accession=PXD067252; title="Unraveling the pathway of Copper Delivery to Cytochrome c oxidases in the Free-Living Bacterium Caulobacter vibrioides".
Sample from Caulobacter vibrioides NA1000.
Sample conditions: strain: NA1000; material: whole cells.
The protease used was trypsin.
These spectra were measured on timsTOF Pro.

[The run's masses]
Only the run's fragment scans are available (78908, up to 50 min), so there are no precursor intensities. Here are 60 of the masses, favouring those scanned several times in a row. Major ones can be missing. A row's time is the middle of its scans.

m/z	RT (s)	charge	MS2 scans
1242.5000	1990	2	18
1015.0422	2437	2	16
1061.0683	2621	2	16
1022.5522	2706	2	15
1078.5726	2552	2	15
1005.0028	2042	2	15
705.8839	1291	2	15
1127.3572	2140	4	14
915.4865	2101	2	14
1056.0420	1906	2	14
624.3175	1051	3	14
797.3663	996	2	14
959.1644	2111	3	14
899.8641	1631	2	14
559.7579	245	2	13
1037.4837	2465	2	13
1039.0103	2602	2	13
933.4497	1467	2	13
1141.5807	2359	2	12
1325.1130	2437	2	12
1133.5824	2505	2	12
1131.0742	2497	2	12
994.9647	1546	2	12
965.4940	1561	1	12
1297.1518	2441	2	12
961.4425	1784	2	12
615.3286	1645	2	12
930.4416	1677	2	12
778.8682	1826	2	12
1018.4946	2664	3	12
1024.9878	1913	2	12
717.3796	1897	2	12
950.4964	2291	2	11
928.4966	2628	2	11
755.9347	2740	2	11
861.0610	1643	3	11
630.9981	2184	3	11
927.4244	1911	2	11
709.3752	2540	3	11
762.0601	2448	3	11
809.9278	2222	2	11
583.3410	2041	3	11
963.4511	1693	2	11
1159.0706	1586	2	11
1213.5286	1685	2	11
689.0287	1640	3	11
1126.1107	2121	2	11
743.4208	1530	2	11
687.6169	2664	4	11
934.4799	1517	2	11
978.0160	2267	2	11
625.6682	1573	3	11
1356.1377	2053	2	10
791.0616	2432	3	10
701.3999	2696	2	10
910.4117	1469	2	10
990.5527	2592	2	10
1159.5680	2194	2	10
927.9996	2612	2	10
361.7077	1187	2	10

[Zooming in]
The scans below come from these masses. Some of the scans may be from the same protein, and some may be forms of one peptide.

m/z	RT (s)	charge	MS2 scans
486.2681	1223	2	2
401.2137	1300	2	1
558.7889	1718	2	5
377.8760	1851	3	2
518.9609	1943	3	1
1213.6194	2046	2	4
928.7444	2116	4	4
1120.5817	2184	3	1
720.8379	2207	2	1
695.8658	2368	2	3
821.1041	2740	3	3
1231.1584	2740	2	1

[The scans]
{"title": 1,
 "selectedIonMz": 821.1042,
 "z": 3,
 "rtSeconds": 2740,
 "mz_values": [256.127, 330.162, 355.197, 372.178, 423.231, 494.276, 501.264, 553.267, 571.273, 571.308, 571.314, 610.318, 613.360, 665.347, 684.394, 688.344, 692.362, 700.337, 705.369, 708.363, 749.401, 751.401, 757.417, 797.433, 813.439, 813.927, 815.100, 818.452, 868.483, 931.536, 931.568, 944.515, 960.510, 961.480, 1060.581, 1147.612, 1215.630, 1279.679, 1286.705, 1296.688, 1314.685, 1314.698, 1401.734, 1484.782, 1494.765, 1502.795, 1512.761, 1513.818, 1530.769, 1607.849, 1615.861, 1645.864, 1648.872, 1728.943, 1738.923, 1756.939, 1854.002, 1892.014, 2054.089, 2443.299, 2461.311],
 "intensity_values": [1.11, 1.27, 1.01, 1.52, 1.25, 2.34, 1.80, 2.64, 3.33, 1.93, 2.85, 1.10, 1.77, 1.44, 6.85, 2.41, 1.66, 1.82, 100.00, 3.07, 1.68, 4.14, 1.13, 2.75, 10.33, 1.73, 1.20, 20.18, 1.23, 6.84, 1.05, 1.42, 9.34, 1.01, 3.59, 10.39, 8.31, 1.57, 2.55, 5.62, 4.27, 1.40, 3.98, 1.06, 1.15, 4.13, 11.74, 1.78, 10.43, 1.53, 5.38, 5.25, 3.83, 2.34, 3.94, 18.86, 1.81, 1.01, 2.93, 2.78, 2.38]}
Peak labels: {"423.231": "y3 +TFR", "494.276": "y4 +A", "705.369": "y6 +PN", "818.452": "y7 +L", "931.536": "y8 +L", "1060.581": "y9 +E", "1147.612": "y10 +S", "751.401": "y14++", "1648.872": "y15 +F", "571.308": "b5", "684.394": "b6 +L", "813.439": "b7 +E", "960.510": "b8 +F", "1215.630": "b11 +PGT", "1314.698": "b12 +V", "1401.734": "b13 +S", "1530.769": "b14 +E", "1756.939": "b16 +LL", "1854.002": "b17 +P", "688.344": "y6-NH3", "1484.782": "y14-NH3", "1296.688": "b12-H2O", "692.362": "b13-H2O++", "1512.761": "b14-H2O", "1738.923": "b16-H2O", "1286.705": "a12", "1728.943": "a16", "815.100": "precursor-H2O+++", "2461.311": "precursor", "355.197": "PGTV internal", "372.178": "EEL internal", "571.273": "PGTVSE internal"}
Likeliest peptide: AKEELLEFPGTVSELLPNATFR
P(correct): 99%
Other possibilities: none found
Source protein: Translation initiation factor IF-1 (infA, Q9A5V4)

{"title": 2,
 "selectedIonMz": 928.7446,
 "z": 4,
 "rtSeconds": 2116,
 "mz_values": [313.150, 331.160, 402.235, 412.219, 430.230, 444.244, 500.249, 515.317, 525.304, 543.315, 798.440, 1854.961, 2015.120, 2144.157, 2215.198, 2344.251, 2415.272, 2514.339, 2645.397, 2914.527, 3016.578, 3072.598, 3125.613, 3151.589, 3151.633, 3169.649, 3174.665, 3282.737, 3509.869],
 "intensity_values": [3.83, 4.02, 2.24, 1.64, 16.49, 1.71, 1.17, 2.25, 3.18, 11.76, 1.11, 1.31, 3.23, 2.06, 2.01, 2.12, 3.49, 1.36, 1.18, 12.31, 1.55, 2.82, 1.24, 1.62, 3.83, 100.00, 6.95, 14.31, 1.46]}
Peak labels: {"2015.120": "y20", "2144.157": "y21 +E", "2215.198": "y22 +A", "2344.251": "y23 +E", "2415.272": "y24 +A", "2514.339": "y25 +V", "2645.397": "y26 +M", "2914.527": "y29 +PAT", "3072.598": "y31 +GT", "3169.649": "y32 +P", "3282.737": "y33 +I", "3509.869": "y35 +QV", "331.160": "b3 +TTQ", "430.230": "b4 +V", "543.315": "b5 +I", "798.440": "b8 +PGT", "3151.633": "y32-H2O", "313.150": "b3-H2O", "412.219": "b4-H2O", "525.304": "b5-H2O", "402.235": "a4", "515.317": "a5"}
Likeliest peptide: TTQVIPGTPATMVAEAEPAPATTRPATPAATPSRPVR
P(correct): 90%
Other possibilities: none found
Source protein: Cell division protein DipM (dipM, A0A0H3C9Q9)

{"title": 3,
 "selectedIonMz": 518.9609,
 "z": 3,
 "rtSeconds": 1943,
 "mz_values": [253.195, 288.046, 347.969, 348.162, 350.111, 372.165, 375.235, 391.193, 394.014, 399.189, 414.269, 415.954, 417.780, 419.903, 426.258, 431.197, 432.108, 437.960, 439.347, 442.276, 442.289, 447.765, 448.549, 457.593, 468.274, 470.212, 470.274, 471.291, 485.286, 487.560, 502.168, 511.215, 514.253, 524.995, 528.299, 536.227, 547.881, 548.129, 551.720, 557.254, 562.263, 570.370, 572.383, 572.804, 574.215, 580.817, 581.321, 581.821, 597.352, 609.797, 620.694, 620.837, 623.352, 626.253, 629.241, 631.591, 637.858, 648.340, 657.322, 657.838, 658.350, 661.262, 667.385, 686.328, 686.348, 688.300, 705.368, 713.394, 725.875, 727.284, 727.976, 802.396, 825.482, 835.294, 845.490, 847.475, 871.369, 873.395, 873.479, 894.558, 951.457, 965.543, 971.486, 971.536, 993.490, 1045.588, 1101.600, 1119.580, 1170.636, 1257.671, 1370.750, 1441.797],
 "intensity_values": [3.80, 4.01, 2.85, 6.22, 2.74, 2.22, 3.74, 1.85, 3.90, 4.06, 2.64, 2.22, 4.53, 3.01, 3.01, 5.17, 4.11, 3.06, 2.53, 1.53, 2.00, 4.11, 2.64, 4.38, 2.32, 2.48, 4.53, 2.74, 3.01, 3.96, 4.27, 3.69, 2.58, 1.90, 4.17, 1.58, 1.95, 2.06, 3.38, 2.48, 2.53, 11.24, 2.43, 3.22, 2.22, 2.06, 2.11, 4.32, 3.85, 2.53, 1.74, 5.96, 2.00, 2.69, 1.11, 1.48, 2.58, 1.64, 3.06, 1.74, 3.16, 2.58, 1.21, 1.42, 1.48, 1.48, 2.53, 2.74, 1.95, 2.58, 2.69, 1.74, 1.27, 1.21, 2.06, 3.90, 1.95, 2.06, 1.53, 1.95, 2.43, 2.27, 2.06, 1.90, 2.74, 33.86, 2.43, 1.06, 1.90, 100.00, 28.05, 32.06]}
Peak labels: {"442.276": "y4", "570.370": "y5 +K", "1045.588": "y9", "580.817": "y10++ +D", "1257.671": "y11 +P", "1370.750": "y12 +L", "457.593": "y12+++", "1441.797": "y13 +A", "1170.636": "b11", "667.385": "y6-H2O", "971.536": "y8-NH3", "688.300": "PDGFRD internal", "581.321": "y10++ iso1"}
Likeliest peptide: IALPDGFRDKGPIR
P(correct): 99%
Other possibilities: none found
Source protein: Cell division protein DipM (dipM, A0A0H3C9Q9)

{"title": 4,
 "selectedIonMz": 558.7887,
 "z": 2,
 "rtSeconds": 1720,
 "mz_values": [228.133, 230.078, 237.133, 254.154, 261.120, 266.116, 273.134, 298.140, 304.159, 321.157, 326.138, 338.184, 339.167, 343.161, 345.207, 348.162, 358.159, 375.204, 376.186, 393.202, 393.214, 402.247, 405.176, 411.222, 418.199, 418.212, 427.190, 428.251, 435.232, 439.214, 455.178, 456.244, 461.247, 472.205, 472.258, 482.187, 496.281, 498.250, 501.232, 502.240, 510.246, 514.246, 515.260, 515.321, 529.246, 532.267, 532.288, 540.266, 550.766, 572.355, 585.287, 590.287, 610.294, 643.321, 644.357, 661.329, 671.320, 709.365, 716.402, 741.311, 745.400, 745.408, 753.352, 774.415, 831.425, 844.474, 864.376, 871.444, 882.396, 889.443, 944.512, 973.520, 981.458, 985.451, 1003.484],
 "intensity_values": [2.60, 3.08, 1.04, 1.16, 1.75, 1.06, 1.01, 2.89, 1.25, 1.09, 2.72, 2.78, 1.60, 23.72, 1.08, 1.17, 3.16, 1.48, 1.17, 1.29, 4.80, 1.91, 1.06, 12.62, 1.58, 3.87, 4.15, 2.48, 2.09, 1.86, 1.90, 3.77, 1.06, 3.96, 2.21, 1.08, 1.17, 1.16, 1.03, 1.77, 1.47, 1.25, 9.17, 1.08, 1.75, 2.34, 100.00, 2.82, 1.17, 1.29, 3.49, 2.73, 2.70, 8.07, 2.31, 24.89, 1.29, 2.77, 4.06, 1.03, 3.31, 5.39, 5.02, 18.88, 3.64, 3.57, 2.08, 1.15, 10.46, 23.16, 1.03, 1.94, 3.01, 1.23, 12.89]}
Peak labels: {"338.184": "y2 +YR", "435.232": "y3 +P", "532.288": "y4 +P", "661.329": "y5 +E", "774.415": "y6 +L", "889.443": "y7 +D", "1003.484": "y8 +N", "502.240": "y8++", "228.133": "b2 +LN", "343.161": "b3 +D", "456.244": "b4 +L", "585.287": "b5 +E", "321.157": "y2-NH3", "418.212": "y3-NH3", "515.260": "y4-NH3", "643.321": "y5-H2O", "326.138": "b3-NH3", "439.214": "b4-NH3", "428.251": "a4", "230.078": "ND internal", "358.159": "DLE internal", "472.205": "NDLE internal"}
Likeliest peptide: LNDLEPPYR
P(correct): 99%
Other possibilities: none found
Source protein: Cell division protein DipM (dipM, A0A0H3C9Q9)

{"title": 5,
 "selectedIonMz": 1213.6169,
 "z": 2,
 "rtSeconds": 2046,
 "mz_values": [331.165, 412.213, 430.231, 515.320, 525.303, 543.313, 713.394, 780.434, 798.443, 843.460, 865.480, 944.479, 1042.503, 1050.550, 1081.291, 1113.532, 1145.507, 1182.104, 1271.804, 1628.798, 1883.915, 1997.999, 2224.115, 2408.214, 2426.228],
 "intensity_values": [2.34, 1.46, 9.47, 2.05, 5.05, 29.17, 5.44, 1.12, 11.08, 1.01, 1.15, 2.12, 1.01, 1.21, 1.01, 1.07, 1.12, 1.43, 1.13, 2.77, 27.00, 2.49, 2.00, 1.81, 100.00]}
Compared with scan 2, the neutral mass is about 1285.73 Da lighter. Shared peaks include scan 2's b3, b4, b5 and b8. Shifted by that mass: scan 2's y29 to 1628.798 (y16 here), y32 to 1883.915 (y19 here), y35 to 2224.115 (y22 here).
Peak labels: {"713.394": "y7", "1042.503": "y10 +EAE", "1113.532": "y11 +A", "1628.798": "y16", "1883.915": "y19 +PGT", "2224.115": "y22 +QVI", "331.165": "b3 +TTQ", "430.231": "b4 +V", "543.313": "b5 +I", "798.443": "b8 +PGT", "412.213": "b4-H2O", "525.303": "b5-H2O", "780.434": "b8-H2O", "1050.550": "b11-NH3", "515.320": "a5", "2426.228": "precursor"}
Likeliest peptide: TTQVIPGTPATM[Oxidation]VAEAEPAPATTR
P(correct): 90%
Other possibilities: none found
Source protein: Cell division protein DipM (dipM, A0A0H3C9Q9)

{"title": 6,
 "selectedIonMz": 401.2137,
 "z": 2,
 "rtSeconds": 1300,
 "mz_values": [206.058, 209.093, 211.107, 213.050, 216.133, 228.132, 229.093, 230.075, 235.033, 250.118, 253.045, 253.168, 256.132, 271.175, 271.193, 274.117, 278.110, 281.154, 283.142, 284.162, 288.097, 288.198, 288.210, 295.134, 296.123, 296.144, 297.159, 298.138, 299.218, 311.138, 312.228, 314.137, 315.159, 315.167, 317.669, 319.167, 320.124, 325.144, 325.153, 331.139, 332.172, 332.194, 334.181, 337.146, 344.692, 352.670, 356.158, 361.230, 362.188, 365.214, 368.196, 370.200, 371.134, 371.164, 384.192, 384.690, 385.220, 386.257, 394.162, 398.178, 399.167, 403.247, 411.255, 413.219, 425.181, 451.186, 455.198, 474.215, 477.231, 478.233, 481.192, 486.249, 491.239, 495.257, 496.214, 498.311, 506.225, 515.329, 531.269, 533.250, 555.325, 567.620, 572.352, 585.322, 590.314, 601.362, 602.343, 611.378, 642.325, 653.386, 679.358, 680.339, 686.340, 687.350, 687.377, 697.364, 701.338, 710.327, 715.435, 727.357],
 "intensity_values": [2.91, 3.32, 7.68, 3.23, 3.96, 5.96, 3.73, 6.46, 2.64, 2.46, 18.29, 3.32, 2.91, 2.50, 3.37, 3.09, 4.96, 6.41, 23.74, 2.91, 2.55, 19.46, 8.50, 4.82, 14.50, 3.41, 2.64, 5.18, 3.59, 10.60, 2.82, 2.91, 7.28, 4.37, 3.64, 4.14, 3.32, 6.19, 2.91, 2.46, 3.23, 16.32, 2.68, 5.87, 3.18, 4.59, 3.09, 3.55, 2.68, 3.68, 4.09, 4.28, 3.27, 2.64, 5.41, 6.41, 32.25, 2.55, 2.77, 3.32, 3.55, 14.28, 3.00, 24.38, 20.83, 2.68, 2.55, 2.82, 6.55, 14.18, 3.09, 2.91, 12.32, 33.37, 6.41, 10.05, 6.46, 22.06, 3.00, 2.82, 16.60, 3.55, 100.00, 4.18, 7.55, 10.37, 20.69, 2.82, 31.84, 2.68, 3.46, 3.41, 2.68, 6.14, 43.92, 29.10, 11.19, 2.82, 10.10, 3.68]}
Peak labels: {"288.198": "y2 +IR", "515.329": "y4 +LN", "572.352": "y5 +G", "687.377": "y6 +D", "230.075": "b2 +ND", "271.175": "y2-NH3", "385.220": "y3-NH3", "498.311": "y4-NH3", "555.325": "y5-NH3", "213.050": "b2-NH3", "496.214": "b5-H2O"}
Likeliest peptide: NDGLNIR
P(correct): 95%
Other possibilities: none found
Source protein: Cell division protein DipM (dipM, A0A0H3C9Q9)

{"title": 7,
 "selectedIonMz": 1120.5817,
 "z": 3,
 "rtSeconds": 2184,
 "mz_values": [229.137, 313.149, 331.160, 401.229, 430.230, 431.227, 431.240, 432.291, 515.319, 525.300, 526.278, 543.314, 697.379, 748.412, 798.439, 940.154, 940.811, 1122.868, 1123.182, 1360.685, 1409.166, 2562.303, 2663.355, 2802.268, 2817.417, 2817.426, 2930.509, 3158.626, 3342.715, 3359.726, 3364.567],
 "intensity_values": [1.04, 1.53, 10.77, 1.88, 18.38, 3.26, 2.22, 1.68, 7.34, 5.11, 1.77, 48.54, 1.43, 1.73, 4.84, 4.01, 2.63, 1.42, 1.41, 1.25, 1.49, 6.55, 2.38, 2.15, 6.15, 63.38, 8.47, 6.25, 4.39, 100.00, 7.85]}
Against scan 2, this peptide measures about 352.23 Da lighter. Shared peaks include that scan's b3, b4, b5 and b8. Shifted by that mass: scan 2's y29 to 2562.303 (y26 here), y32 to 2817.417 (y29 here), y33 to 2930.509 (y30 here).
Peak labels: {"2562.303": "y26", "2663.355": "y27 +T", "1360.685": "y28++ +G", "2817.417": "y29 +P", "2930.509": "y30 +I", "331.160": "b3 +TTQ", "430.230": "b4 +V", "543.314": "b5 +I", "798.439": "b8 +PGT", "313.149": "b3-H2O", "525.300": "b5-H2O", "515.319": "a5", "3359.726": "precursor"}
Likeliest peptide: TTQVIPGTPATMVAEAEPAPATTRPATPAATPSR
P(correct): 60%
Other possibilities: none found
Source protein: Cell division protein DipM (dipM, A0A0H3C9Q9), if the peptide is right

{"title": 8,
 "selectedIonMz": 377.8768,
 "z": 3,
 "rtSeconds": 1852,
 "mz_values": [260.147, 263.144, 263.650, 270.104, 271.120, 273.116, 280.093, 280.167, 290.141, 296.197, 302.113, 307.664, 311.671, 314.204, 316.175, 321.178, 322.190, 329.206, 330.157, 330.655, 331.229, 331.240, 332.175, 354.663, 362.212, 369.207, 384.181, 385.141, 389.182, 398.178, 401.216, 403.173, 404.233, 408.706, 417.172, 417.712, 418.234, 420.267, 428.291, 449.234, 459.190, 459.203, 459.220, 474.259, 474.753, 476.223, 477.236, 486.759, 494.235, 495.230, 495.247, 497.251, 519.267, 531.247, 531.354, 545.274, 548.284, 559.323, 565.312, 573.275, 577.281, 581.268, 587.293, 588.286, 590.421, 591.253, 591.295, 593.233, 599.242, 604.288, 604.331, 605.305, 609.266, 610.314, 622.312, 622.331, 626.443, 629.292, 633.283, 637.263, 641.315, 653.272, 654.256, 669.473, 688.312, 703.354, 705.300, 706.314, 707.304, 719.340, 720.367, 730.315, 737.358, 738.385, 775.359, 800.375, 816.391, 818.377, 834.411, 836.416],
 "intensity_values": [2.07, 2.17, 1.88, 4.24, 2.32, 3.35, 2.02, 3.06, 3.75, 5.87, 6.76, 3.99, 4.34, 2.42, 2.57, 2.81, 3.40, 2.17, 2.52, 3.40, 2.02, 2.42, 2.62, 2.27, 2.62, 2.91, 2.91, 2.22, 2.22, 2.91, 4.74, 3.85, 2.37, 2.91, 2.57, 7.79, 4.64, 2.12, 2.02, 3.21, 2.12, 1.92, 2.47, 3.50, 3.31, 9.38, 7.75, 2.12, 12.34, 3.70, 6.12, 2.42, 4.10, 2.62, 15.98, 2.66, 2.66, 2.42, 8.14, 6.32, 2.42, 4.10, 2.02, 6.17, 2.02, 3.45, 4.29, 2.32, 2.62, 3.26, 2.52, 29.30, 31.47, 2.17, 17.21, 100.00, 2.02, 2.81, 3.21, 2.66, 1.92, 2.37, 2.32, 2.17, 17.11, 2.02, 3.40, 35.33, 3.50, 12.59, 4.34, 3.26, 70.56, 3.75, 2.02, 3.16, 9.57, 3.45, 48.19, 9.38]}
Peak labels: {"418.234": "y3 +RDK", "565.312": "y4 +F", "622.331": "y5 +G", "311.671": "y5++", "737.358": "y6 +D", "834.411": "y7 +P", "417.712": "y7++", "474.259": "y8++ +L", "401.216": "y3-NH3", "548.284": "y4-NH3", "604.331": "y5-H2O", "605.305": "y5-NH3", "719.340": "y6-H2O", "816.391": "y7-H2O", "408.706": "y7-H2O++", "476.223": "DGFR internal"}
Likeliest peptide: IALPDGFRDK
P(correct): 99%
Other possibilities: none found
Source protein: Cell division protein DipM (dipM, A0A0H3C9Q9)

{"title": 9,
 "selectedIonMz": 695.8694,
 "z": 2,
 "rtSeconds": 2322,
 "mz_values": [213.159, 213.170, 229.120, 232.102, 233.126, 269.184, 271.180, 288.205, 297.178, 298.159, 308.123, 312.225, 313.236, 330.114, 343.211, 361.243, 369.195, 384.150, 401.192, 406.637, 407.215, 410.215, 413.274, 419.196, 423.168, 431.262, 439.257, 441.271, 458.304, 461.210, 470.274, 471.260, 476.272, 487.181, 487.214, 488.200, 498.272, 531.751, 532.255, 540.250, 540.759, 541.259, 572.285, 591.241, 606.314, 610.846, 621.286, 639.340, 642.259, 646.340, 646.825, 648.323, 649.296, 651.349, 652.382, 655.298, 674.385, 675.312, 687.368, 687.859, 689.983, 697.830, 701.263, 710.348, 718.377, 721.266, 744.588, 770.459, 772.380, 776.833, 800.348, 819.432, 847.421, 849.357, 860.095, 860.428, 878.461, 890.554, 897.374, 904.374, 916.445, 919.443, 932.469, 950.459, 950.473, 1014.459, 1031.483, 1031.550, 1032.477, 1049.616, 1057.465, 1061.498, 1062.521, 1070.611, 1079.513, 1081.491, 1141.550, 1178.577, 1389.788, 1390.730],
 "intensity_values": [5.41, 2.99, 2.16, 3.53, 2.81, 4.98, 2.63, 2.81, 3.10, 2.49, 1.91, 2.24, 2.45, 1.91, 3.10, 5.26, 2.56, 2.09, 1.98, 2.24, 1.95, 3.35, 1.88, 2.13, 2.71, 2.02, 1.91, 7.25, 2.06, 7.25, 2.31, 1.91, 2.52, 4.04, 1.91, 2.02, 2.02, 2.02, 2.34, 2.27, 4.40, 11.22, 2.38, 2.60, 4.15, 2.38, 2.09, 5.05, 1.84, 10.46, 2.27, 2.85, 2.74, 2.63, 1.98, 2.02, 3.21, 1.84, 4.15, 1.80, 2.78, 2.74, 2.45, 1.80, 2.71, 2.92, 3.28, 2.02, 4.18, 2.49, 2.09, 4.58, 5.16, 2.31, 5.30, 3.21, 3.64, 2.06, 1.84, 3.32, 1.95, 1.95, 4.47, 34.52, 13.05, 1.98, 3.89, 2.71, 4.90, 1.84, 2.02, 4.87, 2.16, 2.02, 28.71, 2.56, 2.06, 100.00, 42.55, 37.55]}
Peak labels: {"361.243": "y3 +LTK", "476.272": "y4 +D", "639.340": "y5 +Y", "819.432": "y7 +T[Dehydrated]P", "410.215": "y7++", "950.459": "y8 +M", "1079.513": "y9 +E", "540.250": "y9++", "1178.577": "y10 +V", "646.340": "y11++ +L", "213.159": "b2 +VL", "312.225": "b3 +V", "441.271": "b4 +E", "718.377": "y6-H2O", "932.469": "y8-H2O", "1061.498": "y9-H2O", "531.751": "y9-NH3++", "413.274": "a4", "687.368": "precursor-NH3++", "1390.730": "precursor", "229.120": "VE internal", "532.255": "y9-NH3++ iso1"}
Likeliest peptide: VLVEMT[Dehydrated]PYDLTK
P(correct): 85%
Other possibilities: none found
Source protein: Translation initiation factor IF-1 (infA, Q9A5V4)

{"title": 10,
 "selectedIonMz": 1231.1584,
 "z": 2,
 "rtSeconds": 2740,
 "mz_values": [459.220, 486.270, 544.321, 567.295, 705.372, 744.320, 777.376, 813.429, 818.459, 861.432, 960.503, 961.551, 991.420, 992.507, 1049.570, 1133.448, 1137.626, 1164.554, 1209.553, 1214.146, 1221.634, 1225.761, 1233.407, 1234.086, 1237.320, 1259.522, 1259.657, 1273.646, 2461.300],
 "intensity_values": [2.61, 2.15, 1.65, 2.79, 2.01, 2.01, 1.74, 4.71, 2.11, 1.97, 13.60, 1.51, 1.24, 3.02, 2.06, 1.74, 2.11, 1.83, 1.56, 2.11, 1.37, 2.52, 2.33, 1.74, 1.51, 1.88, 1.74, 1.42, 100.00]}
The same neutral mass as scan 1, in a different charge state and at about the same time. Recurring here: that scan's b7, b8, y6 and y7.
Peak labels: {"705.372": "y6", "818.459": "y7 +L", "813.429": "b7", "960.503": "b8 +F", "2461.300": "precursor"}
Likeliest peptide: AKEELLEFPGTVSELLPNATFR
P(correct): 60%
Other possibilities: none found
Source protein: Translation initiation factor IF-1 (infA, Q9A5V4), if the peptide is right

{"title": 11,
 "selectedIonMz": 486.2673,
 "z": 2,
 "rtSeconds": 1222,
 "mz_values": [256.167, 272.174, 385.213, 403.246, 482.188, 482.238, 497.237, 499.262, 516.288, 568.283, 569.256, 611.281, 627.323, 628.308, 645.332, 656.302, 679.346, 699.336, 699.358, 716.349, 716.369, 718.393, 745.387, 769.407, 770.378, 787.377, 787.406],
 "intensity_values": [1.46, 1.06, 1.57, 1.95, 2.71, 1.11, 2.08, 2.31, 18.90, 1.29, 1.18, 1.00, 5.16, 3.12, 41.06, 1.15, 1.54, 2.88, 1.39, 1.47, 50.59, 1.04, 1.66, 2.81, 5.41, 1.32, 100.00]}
Peak labels: {"516.288": "y4", "645.332": "y5 +E", "716.369": "y6 +A", "787.406": "y7 +A", "256.167": "b3 +ALA", "499.262": "y4-NH3", "627.323": "y5-H2O", "628.308": "y5-NH3", "699.336": "y6-NH3", "770.378": "y7-NH3"}
Likeliest peptide: ALAAENNLR
P(correct): 99%
Other possibilities: none found
Source protein: Cell division protein DipM (dipM, A0A0H3C9Q9)

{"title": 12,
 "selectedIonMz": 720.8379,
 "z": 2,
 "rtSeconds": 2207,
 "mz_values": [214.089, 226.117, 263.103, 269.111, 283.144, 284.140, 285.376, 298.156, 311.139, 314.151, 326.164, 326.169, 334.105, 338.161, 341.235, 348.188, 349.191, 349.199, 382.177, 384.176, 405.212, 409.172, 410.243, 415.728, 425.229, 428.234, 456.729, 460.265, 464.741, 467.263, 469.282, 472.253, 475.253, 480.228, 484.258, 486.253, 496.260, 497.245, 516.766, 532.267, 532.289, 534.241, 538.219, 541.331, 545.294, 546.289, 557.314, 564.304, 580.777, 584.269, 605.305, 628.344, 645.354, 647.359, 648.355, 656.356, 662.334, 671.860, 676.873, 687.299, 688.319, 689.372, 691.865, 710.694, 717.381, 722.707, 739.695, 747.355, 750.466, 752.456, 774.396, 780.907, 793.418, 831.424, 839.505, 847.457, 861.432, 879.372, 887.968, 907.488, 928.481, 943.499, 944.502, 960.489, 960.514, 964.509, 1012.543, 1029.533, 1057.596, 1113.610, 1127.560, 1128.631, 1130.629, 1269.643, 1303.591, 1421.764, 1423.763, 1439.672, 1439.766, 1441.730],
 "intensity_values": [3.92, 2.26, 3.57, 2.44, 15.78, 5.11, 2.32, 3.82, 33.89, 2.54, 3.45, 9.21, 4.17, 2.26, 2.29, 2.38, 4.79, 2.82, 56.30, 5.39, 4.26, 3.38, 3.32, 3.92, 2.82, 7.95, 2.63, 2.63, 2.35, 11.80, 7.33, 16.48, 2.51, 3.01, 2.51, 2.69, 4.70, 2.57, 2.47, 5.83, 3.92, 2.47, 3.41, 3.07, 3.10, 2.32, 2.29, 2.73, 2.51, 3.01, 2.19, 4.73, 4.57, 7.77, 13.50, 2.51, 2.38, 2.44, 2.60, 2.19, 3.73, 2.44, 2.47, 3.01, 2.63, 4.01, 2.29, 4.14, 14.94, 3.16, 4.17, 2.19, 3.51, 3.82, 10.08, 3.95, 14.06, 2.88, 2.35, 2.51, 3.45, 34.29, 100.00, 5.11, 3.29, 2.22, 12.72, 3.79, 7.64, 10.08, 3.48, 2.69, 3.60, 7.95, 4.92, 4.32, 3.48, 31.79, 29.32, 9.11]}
Peak labels: {"532.267": "y5", "645.354": "y6 +L", "774.396": "y7 +E", "861.432": "y8 +S", "960.489": "y9 +V", "263.103": "b2 +FD", "1029.533": "y10-H2O", "580.777": "y11-H2O++"}
Likeliest peptide: FDMSVSELAEANK
P(correct): 90%
Other possibilities: none found
Source protein: Cell division protein DipM (dipM, A0A0H3C9Q9)

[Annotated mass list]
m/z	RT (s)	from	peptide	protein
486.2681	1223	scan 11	ALAAENNLR	dipM
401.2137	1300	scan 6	NDGLNIR	dipM
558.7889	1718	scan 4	LNDLEPPYR	dipM
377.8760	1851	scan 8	IALPDGFRDK	dipM
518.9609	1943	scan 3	IALPDGFRDKGPIR	dipM
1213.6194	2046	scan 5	TTQVIPGTPATM[Oxidation]VAEAEPAPATTR	dipM
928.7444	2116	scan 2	TTQVIPGTPATMVAEAEPAPATTRPATPAATPSRPVR	dipM
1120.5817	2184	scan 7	TTQVIPGTPATMVAEAEPAPATTRPATPAATPSR (uncertain)	dipM, if the peptide is right
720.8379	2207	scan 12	FDMSVSELAEANK	dipM
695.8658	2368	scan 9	VLVEMT[Dehydrated]PYDLTK	infA
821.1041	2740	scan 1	AKEELLEFPGTVSELLPNATFR	infA
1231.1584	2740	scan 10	AKEELLEFPGTVSELLPNATFR (uncertain)	infA, if the peptide is right

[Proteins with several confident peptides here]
- Scans 1 and 9: 2 peptides of Translation initiation factor IF-1 (infA, Q9A5V4). These scans cover residues 2-23 and 53-64 of its 72 residues. Scan 10 may belong here too.
- Scans 2, 3, 4, 5, 6, 8, 11 and 12: 8 peptides of Cell division protein DipM (dipM, A0A0H3C9Q9). These scans cover residues 148-156, 227-263, 312-324, 368-376, 387-400 and 503-509 of its 609 residues. Scan 7 may belong here too.